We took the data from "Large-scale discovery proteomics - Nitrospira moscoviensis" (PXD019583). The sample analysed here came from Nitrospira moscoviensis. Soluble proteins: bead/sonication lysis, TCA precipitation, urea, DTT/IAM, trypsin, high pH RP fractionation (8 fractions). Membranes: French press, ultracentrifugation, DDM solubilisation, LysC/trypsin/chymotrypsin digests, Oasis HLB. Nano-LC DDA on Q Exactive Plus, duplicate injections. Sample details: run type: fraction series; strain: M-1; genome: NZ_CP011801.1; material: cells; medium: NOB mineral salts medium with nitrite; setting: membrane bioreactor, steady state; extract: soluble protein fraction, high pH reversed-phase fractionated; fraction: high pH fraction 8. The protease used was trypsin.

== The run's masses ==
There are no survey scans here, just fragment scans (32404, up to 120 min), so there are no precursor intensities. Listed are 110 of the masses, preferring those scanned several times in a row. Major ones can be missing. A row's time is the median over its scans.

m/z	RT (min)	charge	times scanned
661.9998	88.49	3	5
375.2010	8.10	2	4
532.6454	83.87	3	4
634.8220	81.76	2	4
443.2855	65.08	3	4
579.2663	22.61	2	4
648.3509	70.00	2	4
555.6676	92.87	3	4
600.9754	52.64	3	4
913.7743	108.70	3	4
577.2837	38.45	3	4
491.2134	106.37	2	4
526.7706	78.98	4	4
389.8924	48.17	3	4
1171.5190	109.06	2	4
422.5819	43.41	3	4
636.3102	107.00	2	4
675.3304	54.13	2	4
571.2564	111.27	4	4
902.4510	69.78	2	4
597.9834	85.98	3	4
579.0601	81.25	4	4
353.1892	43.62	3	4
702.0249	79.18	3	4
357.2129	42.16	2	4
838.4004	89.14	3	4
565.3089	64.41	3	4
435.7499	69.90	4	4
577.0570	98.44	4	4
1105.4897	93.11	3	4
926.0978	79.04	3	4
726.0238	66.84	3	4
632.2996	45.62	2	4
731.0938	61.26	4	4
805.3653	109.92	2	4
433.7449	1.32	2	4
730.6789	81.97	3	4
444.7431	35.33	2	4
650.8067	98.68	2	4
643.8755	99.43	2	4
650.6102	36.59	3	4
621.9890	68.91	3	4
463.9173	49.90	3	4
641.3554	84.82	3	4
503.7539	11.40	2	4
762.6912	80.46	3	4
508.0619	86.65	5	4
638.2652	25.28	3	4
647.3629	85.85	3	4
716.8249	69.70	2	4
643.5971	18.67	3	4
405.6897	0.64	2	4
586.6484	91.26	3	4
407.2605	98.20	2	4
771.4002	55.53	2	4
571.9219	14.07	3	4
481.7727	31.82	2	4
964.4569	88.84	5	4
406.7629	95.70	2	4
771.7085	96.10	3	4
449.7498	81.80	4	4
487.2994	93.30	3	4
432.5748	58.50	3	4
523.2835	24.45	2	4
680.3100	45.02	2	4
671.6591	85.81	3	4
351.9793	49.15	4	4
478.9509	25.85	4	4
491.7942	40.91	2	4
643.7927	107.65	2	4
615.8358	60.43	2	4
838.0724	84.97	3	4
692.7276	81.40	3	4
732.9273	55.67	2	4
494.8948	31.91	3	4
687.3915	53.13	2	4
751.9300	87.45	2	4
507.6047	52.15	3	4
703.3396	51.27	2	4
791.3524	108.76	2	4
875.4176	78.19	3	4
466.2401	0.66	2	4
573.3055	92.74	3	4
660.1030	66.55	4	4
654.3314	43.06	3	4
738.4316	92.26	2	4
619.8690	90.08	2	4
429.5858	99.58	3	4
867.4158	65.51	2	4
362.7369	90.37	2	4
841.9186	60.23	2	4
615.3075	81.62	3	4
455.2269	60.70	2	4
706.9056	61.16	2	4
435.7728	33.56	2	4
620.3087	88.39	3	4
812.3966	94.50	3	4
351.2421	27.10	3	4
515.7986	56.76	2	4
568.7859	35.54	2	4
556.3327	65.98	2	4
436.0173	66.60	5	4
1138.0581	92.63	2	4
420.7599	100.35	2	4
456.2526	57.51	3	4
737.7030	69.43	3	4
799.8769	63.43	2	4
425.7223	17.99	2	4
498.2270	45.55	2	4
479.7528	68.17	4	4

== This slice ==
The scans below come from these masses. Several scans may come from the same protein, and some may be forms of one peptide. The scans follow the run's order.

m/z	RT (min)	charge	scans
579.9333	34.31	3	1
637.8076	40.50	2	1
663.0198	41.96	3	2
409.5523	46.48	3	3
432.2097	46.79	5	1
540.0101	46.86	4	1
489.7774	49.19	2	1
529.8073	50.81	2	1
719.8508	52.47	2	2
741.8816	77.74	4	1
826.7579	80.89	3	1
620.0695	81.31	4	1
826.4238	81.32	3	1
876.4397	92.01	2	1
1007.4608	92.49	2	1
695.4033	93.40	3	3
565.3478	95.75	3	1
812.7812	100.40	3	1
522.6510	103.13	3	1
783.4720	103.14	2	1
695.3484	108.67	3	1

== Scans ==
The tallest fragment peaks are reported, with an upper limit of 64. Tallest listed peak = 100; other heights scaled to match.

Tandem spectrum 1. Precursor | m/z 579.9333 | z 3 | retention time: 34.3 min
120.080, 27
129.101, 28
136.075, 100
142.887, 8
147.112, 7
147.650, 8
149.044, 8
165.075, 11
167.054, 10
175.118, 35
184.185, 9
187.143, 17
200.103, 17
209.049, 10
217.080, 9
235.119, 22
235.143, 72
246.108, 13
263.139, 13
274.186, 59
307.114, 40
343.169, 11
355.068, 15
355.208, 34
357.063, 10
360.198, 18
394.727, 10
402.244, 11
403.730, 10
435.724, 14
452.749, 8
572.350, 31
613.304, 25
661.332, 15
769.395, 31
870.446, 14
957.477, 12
Fragment assignments: 175.118 -> y1, 402.244 -> y3, 572.350 -> y5, 355.208 -> y6^2, 403.730 -> y7^2, 307.114 -> b6^2, 217.080 -> a2, 120.080 -> F immonium
Candidate sequences:
- DEHGSSGFDPHGIVQR - highly likely, 90%
Protein: Delta-aminolevulinic acid dehydratase (hemB, A0A0K2GB49)

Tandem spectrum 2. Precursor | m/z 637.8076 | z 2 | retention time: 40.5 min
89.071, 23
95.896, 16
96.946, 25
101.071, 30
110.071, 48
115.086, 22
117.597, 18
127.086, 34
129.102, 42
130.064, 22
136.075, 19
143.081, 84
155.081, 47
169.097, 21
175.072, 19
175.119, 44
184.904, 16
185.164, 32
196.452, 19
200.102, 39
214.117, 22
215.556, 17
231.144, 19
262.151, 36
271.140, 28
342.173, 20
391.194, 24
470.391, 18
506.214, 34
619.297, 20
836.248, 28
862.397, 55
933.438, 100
Fragment assignments: 175.119 -> y1, 262.151 -> y2, 391.194 -> y3, 506.214 -> y4, 619.297 -> y5, 862.397 -> y7, 933.438 -> y8, 143.081 -> b2, 214.117 -> b3, 342.173 -> b4, 115.086 -> a2, 200.102 -> internal AQ, 271.140 -> internal AAQ, 101.071 -> Q immonium
Candidate sequences:
- AAAQAGWLDESR - almost certain, 99%
Protein: Delta-aminolevulinic acid dehydratase (hemB, A0A0K2GB49)

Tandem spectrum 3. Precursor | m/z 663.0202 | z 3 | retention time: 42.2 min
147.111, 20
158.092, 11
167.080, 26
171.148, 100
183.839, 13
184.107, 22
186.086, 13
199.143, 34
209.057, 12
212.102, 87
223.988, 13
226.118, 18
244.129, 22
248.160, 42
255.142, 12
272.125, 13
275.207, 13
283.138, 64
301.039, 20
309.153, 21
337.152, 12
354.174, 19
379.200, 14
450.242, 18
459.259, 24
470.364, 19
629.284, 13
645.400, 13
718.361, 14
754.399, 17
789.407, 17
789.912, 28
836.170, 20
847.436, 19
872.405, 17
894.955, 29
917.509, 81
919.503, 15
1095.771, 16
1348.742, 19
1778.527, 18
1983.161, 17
Fragment assignments: 147.111 -> y1, 248.160 -> y2, 379.200 -> y3, 450.242 -> y4, 917.509 -> y9, 459.259 -> y9^2, 789.407 -> y16^2, 894.955 -> y18^2, 199.143 -> b2, 171.148 -> a2, 283.138 -> internal PNA, 354.174 -> internal PNAA, 789.912 -> y16^2 isotope
Candidate sequences:
- VVPNAASSTDKPGTIVAMTK - highly likely, 90%
Protein: Methionyl-tRNA formyltransferase (fmt, A0A0K2G7B3)

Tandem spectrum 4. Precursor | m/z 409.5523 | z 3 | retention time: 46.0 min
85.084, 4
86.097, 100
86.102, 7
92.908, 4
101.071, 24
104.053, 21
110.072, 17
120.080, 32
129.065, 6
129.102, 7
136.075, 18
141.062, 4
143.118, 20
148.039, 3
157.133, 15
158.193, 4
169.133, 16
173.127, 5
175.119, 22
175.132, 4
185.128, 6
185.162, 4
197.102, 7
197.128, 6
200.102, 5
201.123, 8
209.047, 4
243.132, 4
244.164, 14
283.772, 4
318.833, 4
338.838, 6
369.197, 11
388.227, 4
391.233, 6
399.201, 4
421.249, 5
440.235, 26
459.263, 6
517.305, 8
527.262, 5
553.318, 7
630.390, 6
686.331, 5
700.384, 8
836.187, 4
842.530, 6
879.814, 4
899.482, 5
Fragment assignments: 175.119 -> y1, 369.197 -> y3, 440.235 -> y4, 553.318 -> y5, 700.384 -> y6, 899.482 -> y8, 399.201 -> b4, 527.262 -> b5, 129.065 -> internal AG, 157.133 -> internal LA-CO, 169.133 -> internal PV-CO, 185.128 -> internal LA, 197.128 -> internal PV, 200.102 -> internal AQ, 86.097 -> L/I immonium, 101.071 -> Q immonium, 104.053 -> M immonium, 110.072 -> H immonium, 120.080 -> F immonium
Candidate sequences:
- MPVAQFLAGHR - almost certain, 99%
Protein: Methionyl-tRNA formyltransferase (fmt, A0A0K2G7B3)

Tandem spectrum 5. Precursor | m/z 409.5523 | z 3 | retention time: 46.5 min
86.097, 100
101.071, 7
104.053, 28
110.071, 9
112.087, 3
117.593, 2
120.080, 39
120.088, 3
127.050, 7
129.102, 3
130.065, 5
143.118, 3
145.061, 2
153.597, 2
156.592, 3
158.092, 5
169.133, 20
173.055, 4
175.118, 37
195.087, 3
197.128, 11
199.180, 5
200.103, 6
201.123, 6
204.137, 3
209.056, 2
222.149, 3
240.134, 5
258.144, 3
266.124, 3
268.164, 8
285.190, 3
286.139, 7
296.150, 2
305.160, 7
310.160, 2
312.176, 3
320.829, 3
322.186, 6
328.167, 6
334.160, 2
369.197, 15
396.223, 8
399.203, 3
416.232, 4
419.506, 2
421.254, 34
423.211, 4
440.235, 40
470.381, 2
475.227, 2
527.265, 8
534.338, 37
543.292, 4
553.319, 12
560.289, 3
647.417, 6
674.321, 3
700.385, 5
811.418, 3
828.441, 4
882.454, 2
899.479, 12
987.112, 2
Same precursor as scan 4 and at about the same time. Shared peaks include scan 4's b4, b5, y1, y3, y4, y5, y6 and y8.
Fragment assignments: 175.118 -> y1, 312.176 -> y2, 156.592 -> y2^2, 369.197 -> y3, 440.235 -> y4, 553.319 -> y5, 700.385 -> y6, 828.441 -> y7, 899.479 -> y8, 328.167 -> b3, 399.203 -> b4, 527.265 -> b5, 158.092 -> y1-NH3, 423.211 -> y4-NH3, 811.418 -> y7-NH3, 882.454 -> y8-NH3, 310.160 -> b3-H2O, 169.133 -> internal PV-CO, 195.087 -> internal GH, 197.128 -> internal PV, 200.103 -> internal AQ, 266.124 -> internal AGH, 268.164 -> internal PVA, 396.223 -> internal PVAQ, 543.292 -> internal PVAQF, 86.097 -> L/I immonium, 101.071 -> Q immonium, 104.053 -> M immonium, 110.071 -> H immonium, 112.087 -> R-NH3 immonium, 120.080 -> F immonium
Candidate sequences:
- MPVAQFLAGHR - almost certain, 99%
Protein: Methionyl-tRNA formyltransferase (fmt, A0A0K2G7B3)

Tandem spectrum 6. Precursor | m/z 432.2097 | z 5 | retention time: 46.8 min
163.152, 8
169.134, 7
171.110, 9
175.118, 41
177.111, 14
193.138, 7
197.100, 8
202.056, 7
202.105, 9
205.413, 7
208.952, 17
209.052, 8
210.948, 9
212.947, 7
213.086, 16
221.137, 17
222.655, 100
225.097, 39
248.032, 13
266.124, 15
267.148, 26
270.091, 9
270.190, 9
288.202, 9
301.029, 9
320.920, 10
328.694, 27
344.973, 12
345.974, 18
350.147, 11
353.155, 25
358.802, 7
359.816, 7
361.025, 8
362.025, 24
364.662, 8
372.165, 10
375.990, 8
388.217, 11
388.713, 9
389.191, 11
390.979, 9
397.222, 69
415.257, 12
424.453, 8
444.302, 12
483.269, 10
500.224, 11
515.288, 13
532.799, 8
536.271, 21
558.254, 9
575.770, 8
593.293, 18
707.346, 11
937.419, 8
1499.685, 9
Fragment assignments: 175.118 -> y1, 444.302 -> y3, 222.655 -> y3^2, 328.694 -> y5^2, 397.222 -> y6^2, 536.271 -> y8^2, 593.293 -> y9^2, 707.346 -> y11^2, 388.217 -> y6-H2O^2, 388.713 -> y6-NH3^2, 267.148 -> a2, 353.155 -> internal SHQ, 372.165 -> internal FSH, 500.224 -> internal FSHQ
Candidate sequences:
- FFSHQPDLNYDHPDLRR - highly likely, 90%
Protein: maltose alpha-D-glucosyltransferase (treS, A0A0K2GH45)

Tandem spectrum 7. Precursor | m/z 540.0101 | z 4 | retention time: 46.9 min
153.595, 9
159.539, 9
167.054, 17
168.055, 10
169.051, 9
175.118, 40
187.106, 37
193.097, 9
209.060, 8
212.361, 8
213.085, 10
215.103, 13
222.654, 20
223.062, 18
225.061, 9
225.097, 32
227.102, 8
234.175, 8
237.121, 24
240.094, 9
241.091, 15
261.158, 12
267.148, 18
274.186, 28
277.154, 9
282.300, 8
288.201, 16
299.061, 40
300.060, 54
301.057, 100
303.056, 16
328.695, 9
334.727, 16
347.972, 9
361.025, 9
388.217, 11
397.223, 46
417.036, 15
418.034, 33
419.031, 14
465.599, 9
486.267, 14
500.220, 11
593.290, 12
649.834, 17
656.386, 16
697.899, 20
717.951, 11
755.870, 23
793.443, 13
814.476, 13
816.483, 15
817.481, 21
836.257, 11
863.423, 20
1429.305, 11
The same neutral mass as scan 6, at another charge and at about the same time. Recurring here: scan 6's y1, y3^2, y5^2, y6^2 and y9^2.
Fragment assignments: 175.118 -> y1, 222.654 -> y3^2, 656.386 -> y5, 328.695 -> y5^2, 793.443 -> y6, 397.223 -> y6^2, 593.290 -> y9^2, 649.834 -> y10^2, 755.870 -> y12^2, 388.217 -> y6-H2O^2, 267.148 -> a2, 500.220 -> internal FSHQ
Candidate sequences:
- FFSHQPDLNYDHPDLRR - highly likely, 90%
Protein: maltose alpha-D-glucosyltransferase (treS, A0A0K2GH45)

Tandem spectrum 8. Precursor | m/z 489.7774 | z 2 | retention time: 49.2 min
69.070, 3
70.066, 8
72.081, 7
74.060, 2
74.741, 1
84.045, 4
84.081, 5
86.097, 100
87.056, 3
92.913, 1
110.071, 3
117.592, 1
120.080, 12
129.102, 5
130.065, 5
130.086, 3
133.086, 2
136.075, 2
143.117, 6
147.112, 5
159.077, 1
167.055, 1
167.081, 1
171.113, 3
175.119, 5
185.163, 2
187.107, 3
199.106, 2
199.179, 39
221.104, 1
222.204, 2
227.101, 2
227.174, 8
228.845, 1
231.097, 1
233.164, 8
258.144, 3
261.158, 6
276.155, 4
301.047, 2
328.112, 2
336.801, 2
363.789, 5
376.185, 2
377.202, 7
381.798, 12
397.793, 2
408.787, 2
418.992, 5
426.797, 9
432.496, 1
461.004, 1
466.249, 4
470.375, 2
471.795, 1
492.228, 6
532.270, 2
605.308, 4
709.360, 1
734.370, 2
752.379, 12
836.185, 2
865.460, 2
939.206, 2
Fragment assignments: 147.112 -> y1, 276.155 -> y2, 377.202 -> y3, 492.228 -> y4, 605.308 -> y5, 752.379 -> y6, 865.460 -> y7, 227.174 -> b2, 129.102 -> y1-H2O, 130.086 -> y1-NH3, 258.144 -> y2-H2O, 734.370 -> y6-H2O, 199.179 -> a2, 231.097 -> internal TE, 233.164 -> internal IF-CO, 261.158 -> internal IF, 376.185 -> internal FID, 74.060 -> T immonium, 84.045 -> E-H2O immonium, 84.081 -> K-NH3 immonium, 86.097 -> L/I immonium, 120.080 -> F immonium
Candidate sequences:
- IIFIDTEK - almost certain, 99%
Protein: maltose alpha-D-glucosyltransferase (treS, A0A0K2GH45)

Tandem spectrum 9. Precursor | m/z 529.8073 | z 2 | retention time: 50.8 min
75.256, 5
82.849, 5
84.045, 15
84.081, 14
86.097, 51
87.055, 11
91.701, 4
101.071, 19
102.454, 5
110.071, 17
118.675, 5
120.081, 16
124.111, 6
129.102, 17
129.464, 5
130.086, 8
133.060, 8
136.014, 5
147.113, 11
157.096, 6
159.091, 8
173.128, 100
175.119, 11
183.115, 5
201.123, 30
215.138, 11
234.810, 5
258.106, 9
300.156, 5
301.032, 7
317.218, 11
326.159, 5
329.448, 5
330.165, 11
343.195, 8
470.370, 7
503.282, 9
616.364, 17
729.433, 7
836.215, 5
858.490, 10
Fragment assignments: 147.113 -> y1, 317.218 -> y3, 503.282 -> y5, 616.364 -> y6, 858.490 -> y8, 201.123 -> b2, 330.165 -> b3, 129.102 -> y1-H2O, 130.086 -> y1-NH3, 183.115 -> b2-H2O, 173.128 -> a2, 258.106 -> internal GEA, 300.156 -> internal IGE, 84.045 -> E-H2O immonium, 84.081 -> K-NH3 immonium, 86.097 -> L/I immonium
Candidate sequences:
- SLEIIGEAVK - almost certain, 99%
Protein: Nucleotidyltransferase (NITMOv2_3209, A0A0K2GF74)

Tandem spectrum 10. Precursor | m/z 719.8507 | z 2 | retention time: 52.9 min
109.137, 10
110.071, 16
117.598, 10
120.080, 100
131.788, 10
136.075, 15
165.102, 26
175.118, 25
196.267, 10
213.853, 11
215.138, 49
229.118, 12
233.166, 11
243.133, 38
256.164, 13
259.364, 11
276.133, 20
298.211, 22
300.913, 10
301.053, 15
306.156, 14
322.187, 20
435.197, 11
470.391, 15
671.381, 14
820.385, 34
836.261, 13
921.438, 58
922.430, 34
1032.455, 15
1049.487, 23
Fragment assignments: 175.118 -> y1, 306.156 -> y2, 435.197 -> y3, 820.385 -> y7, 921.438 -> y8, 1049.487 -> y9, 243.133 -> b2, 1032.455 -> y9-NH3, 215.138 -> a2, 276.133 -> internal FQ, 120.080 -> F immonium
Candidate sequences:
- ELFQTGTVQEMR - almost certain, 99%
Protein: Uncharacterized protein (NITMOv2_2529, A0A0K2GEC7)

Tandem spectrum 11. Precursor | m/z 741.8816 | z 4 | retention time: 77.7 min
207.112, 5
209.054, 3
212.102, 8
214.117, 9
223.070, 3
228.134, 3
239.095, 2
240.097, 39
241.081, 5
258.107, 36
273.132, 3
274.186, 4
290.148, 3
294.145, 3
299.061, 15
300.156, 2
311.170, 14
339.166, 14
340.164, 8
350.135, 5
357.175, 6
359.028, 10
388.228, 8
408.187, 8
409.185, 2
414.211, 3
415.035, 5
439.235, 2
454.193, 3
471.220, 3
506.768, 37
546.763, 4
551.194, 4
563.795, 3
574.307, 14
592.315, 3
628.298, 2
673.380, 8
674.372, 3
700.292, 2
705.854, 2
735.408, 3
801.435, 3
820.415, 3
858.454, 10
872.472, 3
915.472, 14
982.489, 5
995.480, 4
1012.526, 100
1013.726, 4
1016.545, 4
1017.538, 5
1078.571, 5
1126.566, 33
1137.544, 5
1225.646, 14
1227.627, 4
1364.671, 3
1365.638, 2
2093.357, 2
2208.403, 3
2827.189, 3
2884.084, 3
Fragment assignments: 628.298 -> y6, 982.489 -> y10, 872.472 -> y27^3, 350.135 -> b3, 1078.571 -> y11-NH3, 207.112 -> a2
Candidate sequences:
- YADAIDAIN[+0.9840]GAGRPVVAVDLPSGLHADTGK - less likely, 20%
- YADAIDAINGAGRPVVAVDLPSGLHADTGK picked at isotope +1 - less likely, 15%
Either deamidation, or the instrument picked a heavier isotope.
Protein: Bifunctional NAD(P)H-hydrate repair enzyme (nnr, A0A0K2GIS6), if the peptide is right

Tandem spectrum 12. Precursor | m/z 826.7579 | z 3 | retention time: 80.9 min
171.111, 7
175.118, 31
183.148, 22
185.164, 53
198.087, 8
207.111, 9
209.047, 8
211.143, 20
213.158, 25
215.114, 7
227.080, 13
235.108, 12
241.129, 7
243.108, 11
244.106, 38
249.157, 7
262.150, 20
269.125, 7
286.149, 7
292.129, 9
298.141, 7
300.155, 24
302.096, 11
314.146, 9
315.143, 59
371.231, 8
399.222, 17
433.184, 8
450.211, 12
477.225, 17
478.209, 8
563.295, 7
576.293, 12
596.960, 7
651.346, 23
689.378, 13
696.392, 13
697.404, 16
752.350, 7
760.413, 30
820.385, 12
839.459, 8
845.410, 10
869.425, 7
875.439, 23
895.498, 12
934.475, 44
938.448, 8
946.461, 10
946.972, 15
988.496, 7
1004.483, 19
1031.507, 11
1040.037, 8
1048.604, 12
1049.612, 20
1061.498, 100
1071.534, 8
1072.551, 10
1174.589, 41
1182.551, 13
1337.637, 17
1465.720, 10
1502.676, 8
Fragment assignments: 175.118 -> y1, 262.150 -> y2, 651.346 -> y5, 934.475 -> y7, 1071.534 -> y8, 820.385 -> y13^2, 213.158 -> b2, 399.222 -> b4, 1182.551 -> y9-NH3, 1031.507 -> y17-NH3^2, 185.164 -> a2, 300.155 -> internal IAD
Candidate sequences:
- VIADLVLNHTSDQHPWFLESR picked at isotope +1 - highly likely, 90%
Protein: maltose alpha-D-glucosyltransferase (treS, A0A0K2GH45)

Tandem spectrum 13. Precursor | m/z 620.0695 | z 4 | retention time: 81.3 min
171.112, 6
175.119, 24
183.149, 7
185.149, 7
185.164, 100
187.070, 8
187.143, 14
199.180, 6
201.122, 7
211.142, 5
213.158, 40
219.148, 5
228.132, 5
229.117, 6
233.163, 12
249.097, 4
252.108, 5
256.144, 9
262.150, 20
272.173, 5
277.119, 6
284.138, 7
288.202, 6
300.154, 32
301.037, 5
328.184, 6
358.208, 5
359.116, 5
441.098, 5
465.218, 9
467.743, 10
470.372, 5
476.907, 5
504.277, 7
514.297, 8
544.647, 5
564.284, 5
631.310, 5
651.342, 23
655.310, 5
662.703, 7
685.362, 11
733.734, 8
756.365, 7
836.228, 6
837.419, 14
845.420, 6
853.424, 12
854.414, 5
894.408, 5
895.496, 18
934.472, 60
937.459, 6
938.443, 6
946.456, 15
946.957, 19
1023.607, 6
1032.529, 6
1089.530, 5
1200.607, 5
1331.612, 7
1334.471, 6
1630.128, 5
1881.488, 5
Fragment assignments: 175.119 -> y1, 262.150 -> y2, 504.277 -> y4, 651.342 -> y5, 837.419 -> y6, 934.472 -> y7, 467.743 -> y7^2, 213.158 -> b2, 185.164 -> a2, 187.070 -> internal AD, 201.122 -> internal DL-CO, 228.132 -> internal LN, 229.117 -> internal DL, 252.108 -> internal NH, 256.144 -> internal PW-CO, 284.138 -> internal PW, 300.154 -> internal IAD, 328.184 -> internal DLV
Candidate sequences:
- VIADLVLNHTSDQHPWFLESR - highly likely, 90%
Protein: maltose alpha-D-glucosyltransferase (treS, A0A0K2GH45)

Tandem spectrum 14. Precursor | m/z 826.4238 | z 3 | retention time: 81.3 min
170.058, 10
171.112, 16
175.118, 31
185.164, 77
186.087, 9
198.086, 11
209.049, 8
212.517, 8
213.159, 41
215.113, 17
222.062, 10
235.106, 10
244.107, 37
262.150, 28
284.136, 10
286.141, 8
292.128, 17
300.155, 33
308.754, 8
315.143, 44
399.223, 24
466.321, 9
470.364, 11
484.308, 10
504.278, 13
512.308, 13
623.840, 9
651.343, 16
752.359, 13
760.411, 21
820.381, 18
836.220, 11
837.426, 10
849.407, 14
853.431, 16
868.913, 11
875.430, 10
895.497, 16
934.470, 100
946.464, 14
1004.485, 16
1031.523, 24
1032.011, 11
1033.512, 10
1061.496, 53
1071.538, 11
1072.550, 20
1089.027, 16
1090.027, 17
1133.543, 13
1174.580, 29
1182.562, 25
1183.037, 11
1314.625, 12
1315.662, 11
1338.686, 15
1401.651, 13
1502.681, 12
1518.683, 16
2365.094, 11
Same neutral mass as scan 13, at another charge and at about the same time. The peaks in common include scan 13's b2, y1, y2, y4, y5, y6 and y7.
Fragment assignments: 175.118 -> y1, 262.150 -> y2, 504.278 -> y4, 651.343 -> y5, 837.426 -> y6, 934.470 -> y7, 1071.538 -> y8, 1314.625 -> y10, 1401.651 -> y11, 1502.681 -> y12, 820.381 -> y13^2, 213.159 -> b2, 399.223 -> b4, 512.308 -> b5, 1182.562 -> y9-NH3, 1031.523 -> y17-NH3^2, 1089.027 -> y18-NH3^2, 185.164 -> a2, 484.308 -> a5, 300.155 -> internal IAD
Candidate sequences:
- VIADLVLNHTSDQHPWFLESR - almost certain, 99%
Protein: maltose alpha-D-glucosyltransferase (treS, A0A0K2GH45)

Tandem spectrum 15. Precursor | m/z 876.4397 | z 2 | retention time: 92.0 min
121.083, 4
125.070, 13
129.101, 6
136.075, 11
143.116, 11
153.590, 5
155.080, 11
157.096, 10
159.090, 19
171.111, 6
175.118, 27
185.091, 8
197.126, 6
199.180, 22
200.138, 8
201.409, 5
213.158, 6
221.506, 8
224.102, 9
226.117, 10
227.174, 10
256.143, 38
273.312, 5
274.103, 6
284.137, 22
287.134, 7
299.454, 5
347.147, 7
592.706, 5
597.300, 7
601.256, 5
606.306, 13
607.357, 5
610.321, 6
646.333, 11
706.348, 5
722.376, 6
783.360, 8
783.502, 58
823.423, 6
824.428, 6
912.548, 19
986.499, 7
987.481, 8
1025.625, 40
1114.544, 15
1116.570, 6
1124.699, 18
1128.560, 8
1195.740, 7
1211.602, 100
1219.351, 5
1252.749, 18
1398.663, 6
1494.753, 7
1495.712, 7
Fragment assignments: 175.118 -> y1, 722.376 -> y6, 823.423 -> y7, 986.499 -> y8, 1114.544 -> y10, 1211.602 -> y11, 606.306 -> y11^2, 1494.753 -> y13, 171.111 -> b2, 287.134 -> y2-NH3, 597.300 -> y11-H2O^2, 143.116 -> a2, 226.117 -> internal PGA, 136.075 -> Y immonium, 159.090 -> W immonium, 824.428 -> y7 isotope
Candidate sequences:
- GLSPWPGAYTFLSAER - almost certain, 99%
Protein: Methionyl-tRNA formyltransferase (fmt, A0A0K2G7B3)
Looks chimeric with: LIDGTGAVLEPATLLIR [z=2] - 227.174 -> b2, 783.502 -> y7, 912.548 -> y8, 1025.625 -> y9, 1124.699 -> y10, 1195.740 -> y11

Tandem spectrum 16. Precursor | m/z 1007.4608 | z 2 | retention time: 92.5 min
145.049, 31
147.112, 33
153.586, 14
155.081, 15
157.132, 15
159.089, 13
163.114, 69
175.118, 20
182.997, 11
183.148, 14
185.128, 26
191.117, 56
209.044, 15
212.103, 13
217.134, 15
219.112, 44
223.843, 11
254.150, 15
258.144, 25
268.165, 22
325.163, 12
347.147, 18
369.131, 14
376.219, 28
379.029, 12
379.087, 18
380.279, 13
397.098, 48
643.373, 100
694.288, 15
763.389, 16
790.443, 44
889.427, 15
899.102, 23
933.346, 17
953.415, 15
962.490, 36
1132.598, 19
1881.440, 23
Fragment assignments: 147.112 -> y1, 376.219 -> y3, 643.373 -> y6, 790.443 -> y7, 962.490 -> y9, 1132.598 -> y11, 219.112 -> b2, 258.144 -> y2-NH3, 191.117 -> a2, 155.081 -> internal PG, 268.165 -> internal PGL
Candidate sequences:
- AFFDGNDDGIGDFPGLTQK - highly likely, 90%
Protein: maltose alpha-D-glucosyltransferase (treS, A0A0K2GH45)

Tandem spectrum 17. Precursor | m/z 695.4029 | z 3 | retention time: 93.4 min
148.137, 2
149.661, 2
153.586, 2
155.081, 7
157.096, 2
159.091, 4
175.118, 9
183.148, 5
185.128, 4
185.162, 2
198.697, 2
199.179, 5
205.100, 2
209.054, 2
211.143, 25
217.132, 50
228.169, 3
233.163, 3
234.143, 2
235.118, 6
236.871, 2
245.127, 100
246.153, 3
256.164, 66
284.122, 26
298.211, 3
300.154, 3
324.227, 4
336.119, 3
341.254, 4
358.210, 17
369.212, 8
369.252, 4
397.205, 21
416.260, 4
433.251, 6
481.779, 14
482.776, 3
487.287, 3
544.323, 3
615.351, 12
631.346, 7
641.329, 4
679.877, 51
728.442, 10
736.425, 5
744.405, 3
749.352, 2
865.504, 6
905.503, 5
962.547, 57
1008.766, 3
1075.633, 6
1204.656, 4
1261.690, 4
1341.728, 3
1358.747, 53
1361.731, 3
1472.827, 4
Fragment assignments: 175.118 -> y1, 246.153 -> y2, 416.260 -> y4, 544.323 -> y5, 615.351 -> y6, 728.442 -> y7, 865.504 -> y8, 433.251 -> y8^2, 962.547 -> y9, 481.779 -> y9^2, 1075.633 -> y10, 1204.656 -> y11, 1261.690 -> y12, 631.346 -> y12^2, 1358.747 -> y13, 679.877 -> y13^2, 736.425 -> y14^2, 256.164 -> b3, 369.252 -> b4, 1341.728 -> y13-NH3, 228.169 -> a3, 341.254 -> a4, 155.081 -> internal PG, 183.148 -> internal LP-CO, 185.128 -> internal AI, 211.143 -> internal LP, 217.132 -> internal PF-CO, 235.118 -> internal PH, 245.127 -> internal PF, 284.122 -> internal PGE, 298.211 -> internal AIL, 300.154 -> internal GEL, 324.227 -> internal ILP, 358.210 -> internal LPF, 397.205 -> internal IPGE, 641.329 -> internal PFIPGE
Candidate sequences:
- AAILPFIPGELPHLAQAVAR - almost certain, 99%
Protein: L-threonylcarbamoyladenylate synthase (NITMOv2_2048, A0A0K2GBZ3)

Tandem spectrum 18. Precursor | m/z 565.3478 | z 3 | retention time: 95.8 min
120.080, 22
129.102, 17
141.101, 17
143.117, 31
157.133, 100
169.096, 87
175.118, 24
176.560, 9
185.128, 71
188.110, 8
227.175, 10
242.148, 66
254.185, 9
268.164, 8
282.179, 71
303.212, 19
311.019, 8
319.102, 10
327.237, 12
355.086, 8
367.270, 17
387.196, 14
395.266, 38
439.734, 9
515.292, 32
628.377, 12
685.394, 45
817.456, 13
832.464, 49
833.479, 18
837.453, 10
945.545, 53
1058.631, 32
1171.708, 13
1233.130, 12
Fragment assignments: 303.212 -> y2, 515.292 -> y4, 628.377 -> y5, 685.394 -> y6, 832.464 -> y7, 945.545 -> y8, 1058.631 -> y9, 1171.708 -> y10, 185.128 -> b2, 242.148 -> b3, 129.102 -> y1-H2O, 157.133 -> a2, 141.101 -> internal PA-CO, 169.096 -> internal PA, 227.175 -> internal II, 268.164 -> internal GIP, 282.179 -> internal IPA, 395.266 -> internal IPAI, 120.080 -> F immonium
Candidate sequences:
- ALGIPAIILFGIPDRK - almost certain, 99%
Protein: Delta-aminolevulinic acid dehydratase (hemB, A0A0K2GB49)

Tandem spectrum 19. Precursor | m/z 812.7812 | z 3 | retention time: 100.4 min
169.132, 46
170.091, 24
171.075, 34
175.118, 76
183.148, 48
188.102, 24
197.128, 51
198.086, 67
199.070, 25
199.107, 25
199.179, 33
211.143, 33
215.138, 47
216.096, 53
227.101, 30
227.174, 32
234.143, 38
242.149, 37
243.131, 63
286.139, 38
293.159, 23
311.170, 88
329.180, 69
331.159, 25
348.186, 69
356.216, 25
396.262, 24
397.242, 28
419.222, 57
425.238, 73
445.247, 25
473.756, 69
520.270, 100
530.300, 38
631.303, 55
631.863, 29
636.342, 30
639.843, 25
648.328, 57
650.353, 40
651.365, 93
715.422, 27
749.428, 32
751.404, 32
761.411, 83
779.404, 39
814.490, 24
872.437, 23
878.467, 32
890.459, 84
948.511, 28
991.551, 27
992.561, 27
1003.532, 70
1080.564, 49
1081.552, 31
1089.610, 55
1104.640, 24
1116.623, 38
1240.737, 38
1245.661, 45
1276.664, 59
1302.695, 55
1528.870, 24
Fragment assignments: 234.143 -> y2, 348.186 -> y3, 419.222 -> y4, 520.270 -> y5, 648.328 -> y6, 761.411 -> y7, 890.459 -> y8, 1003.532 -> y9, 1116.623 -> y10, 1245.661 -> y11, 216.096 -> b2, 329.180 -> b3, 331.159 -> y3-NH3, 631.303 -> y6-NH3, 872.437 -> y8-H2O, 198.086 -> b2-H2O, 199.070 -> b2-NH3, 311.170 -> b3-H2O, 425.238 -> b4-NH3, 445.247 -> b9-H2O^2, 473.756 -> b10-H2O^2, 530.300 -> b11-H2O^2, 1302.695 -> b13-NH3, 651.365 -> b13-H2O^2, 188.102 -> a2, 199.179 -> internal II-CO, 215.138 -> internal LE-CO, 227.174 -> internal II, 242.149 -> internal IQ, 243.131 -> internal LE, 356.216 -> internal LLE
Candidate sequences:
- QSIIVATGHGLLEILEIQTANSK picked at isotope +1 - highly likely, 90%
Protein: Methionyl-tRNA formyltransferase (fmt, A0A0K2G7B3)

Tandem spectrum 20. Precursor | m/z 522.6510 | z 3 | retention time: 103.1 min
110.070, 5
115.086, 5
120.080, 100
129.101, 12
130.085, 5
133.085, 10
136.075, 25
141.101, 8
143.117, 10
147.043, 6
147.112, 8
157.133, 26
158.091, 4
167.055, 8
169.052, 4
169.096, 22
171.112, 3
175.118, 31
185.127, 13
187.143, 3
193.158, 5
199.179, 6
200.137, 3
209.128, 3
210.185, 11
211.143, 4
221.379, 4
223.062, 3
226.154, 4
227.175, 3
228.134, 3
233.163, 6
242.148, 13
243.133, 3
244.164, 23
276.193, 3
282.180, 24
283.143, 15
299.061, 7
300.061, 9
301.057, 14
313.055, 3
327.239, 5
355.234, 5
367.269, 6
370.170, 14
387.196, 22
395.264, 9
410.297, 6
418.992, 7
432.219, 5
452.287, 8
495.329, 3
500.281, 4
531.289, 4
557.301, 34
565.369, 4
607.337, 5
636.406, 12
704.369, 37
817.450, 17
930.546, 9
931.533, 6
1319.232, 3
Compared with scan 18, the neutral mass is about 128.09 Da lighter. Shared peaks include scan 18's b2 and b3. Shifted by that mass: that scan's y2 to 175.118 (y1 here), y4 to 387.196 (y3 here), y5 to 500.281 (y4 here), y6 to 557.301 (y5 here), y7 to 704.369 (y6 here).
Fragment assignments: 175.118 -> y1, 387.196 -> y3, 500.281 -> y4, 557.301 -> y5, 704.369 -> y6, 817.450 -> y7, 930.546 -> y8, 185.127 -> b2, 242.148 -> b3, 355.234 -> b4, 452.287 -> b5, 636.406 -> b7, 158.091 -> y1-NH3, 370.170 -> y3-NH3, 157.133 -> a2, 327.239 -> a4, 141.101 -> internal PA-CO, 143.117 -> internal LG-CO, 169.096 -> internal PA, 171.112 -> internal LG, 199.179 -> internal II-CO, 211.143 -> internal IP, 227.175 -> internal II, 282.180 -> internal IPA, 395.264 -> internal IPAI, 120.080 -> F immonium
Candidate sequences:
- ALGIPAIILFGIPDR - almost certain, 99%
Protein: Delta-aminolevulinic acid dehydratase (hemB, A0A0K2GB49)

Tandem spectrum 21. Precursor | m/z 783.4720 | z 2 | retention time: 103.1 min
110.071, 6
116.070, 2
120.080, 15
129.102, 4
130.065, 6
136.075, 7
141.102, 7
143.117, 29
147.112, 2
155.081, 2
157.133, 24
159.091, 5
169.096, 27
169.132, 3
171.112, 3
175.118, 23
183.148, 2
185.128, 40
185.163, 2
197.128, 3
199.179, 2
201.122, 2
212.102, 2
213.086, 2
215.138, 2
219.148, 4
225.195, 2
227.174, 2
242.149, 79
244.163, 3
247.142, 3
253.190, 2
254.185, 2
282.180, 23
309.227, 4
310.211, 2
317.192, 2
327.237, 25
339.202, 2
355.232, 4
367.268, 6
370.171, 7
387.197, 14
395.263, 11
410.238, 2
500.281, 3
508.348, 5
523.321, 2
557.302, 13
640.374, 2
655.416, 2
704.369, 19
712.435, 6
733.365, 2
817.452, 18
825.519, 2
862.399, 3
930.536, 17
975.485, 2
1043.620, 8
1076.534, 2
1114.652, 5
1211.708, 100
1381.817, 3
Same neutral mass as scan 20, at another charge and at about the same time. The peaks in common include scan 20's b4, y1, y3, y4, y5, y6, y7 and y8.
Fragment assignments: 175.118 -> y1, 387.197 -> y3, 500.281 -> y4, 557.302 -> y5, 704.369 -> y6, 817.452 -> y7, 930.536 -> y8, 1043.620 -> y9, 1114.652 -> y10, 1211.708 -> y11, 1381.817 -> y13, 185.128 -> b2, 242.149 -> b3, 355.232 -> b4, 523.321 -> b6, 370.171 -> y3-NH3, 157.133 -> a2, 327.237 -> a4, 141.102 -> internal PA-CO, 143.117 -> internal LG-CO, 169.096 -> internal PA, 171.112 -> internal LG, 199.179 -> internal II-CO, 213.086 -> internal PD, 227.174 -> internal II, 282.180 -> internal IPA, 339.202 -> internal GIPA, 395.263 -> internal IPAI, 508.348 -> internal PAIIL, 655.416 -> internal PAIILF, 120.080 -> F immonium
Candidate sequences:
- ALGIPAIILFGIPDR - almost certain, 99%
Protein: Delta-aminolevulinic acid dehydratase (hemB, A0A0K2GB49)

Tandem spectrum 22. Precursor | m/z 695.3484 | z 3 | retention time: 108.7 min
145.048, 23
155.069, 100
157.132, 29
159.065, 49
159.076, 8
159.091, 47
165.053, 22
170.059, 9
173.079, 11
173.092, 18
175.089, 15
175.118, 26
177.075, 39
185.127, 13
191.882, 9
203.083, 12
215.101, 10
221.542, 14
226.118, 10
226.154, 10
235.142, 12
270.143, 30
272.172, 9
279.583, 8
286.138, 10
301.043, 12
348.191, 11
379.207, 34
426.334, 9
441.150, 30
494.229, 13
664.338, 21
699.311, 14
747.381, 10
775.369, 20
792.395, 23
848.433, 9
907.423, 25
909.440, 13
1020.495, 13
Fragment assignments: 175.118 -> y1, 379.207 -> y3, 494.229 -> y4, 664.338 -> y6, 792.395 -> y7, 907.423 -> y8, 1020.495 -> y9, 203.083 -> b2, 775.369 -> y7-NH3, 175.089 -> a2, 286.138 -> internal GLD, 348.191 -> internal LSF, 159.091 -> W immonium
Candidate sequences:
- AMLDVLSFWLDQGLDGFR picked at isotope +1 - highly likely, 90%
Protein: maltose alpha-D-glucosyltransferase (treS, A0A0K2GH45)

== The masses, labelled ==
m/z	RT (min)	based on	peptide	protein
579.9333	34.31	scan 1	DEHGSSGFDPHGIVQR	hemB
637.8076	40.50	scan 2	AAAQAGWLDESR	hemB
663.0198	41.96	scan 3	VVPNAASSTDKPGTIVAMTK	fmt
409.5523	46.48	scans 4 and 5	MPVAQFLAGHR	fmt
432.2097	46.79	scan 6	FFSHQPDLNYDHPDLRR	treS
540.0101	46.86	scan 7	FFSHQPDLNYDHPDLRR	treS
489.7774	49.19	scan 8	IIFIDTEK	treS
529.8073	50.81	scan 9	SLEIIGEAVK	Nucleotidyltransferase (A0A0K2GF74)
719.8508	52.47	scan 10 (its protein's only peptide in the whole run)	ELFQTGTVQEMR	Uncharacterized protein (A0A0K2GEC7) (rests on one peptide)
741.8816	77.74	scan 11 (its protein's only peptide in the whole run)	YADAIDAIN[+0.9840]GAGRPVVAVDLPSGLHADTGK (only a guess)	nnr, if the peptide is right (rests on one peptide)
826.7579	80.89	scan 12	VIADLVLNHTSDQHPWFLESR picked at isotope +1	treS
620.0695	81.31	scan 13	VIADLVLNHTSDQHPWFLESR	treS
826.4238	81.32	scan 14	VIADLVLNHTSDQHPWFLESR	treS
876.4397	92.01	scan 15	GLSPWPGAYTFLSAER	fmt
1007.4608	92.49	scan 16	AFFDGNDDGIGDFPGLTQK	treS
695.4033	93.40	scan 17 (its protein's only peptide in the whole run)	AAILPFIPGELPHLAQAVAR	L-threonylcarbamoyladenylate synthase (A0A0K2GBZ3) (rests on one peptide)
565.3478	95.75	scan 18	ALGIPAIILFGIPDRK	hemB
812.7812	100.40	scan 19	QSIIVATGHGLLEILEIQTANSK picked at isotope +1	fmt
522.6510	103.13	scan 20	ALGIPAIILFGIPDR	hemB
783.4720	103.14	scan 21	ALGIPAIILFGIPDR	hemB
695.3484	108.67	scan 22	AMLDVLSFWLDQGLDGFR picked at isotope +1	treS

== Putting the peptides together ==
- Scans 1, 2, 18, 20 and 21: 4 peptides of Delta-aminolevulinic acid dehydratase (hemB, A0A0K2GB49). These scans cover residues 70-101 and 282-293 of its 323 residues.
- Scans 3, 4, 5, 15 and 19: 4 peptides of Methionyl-tRNA formyltransferase (fmt, A0A0K2G7B3). These scans cover residues 221-236, 242-284 and 286-296 of its 308 residues.
- Scans 6, 7, 8, 12, 13, 14, 16 and 22: 5 peptides of maltose alpha-D-glucosyltransferase (treS, A0A0K2GH45). These scans cover residues 21-39, 98-118, 143-150 and 167-201 of its 559 residues.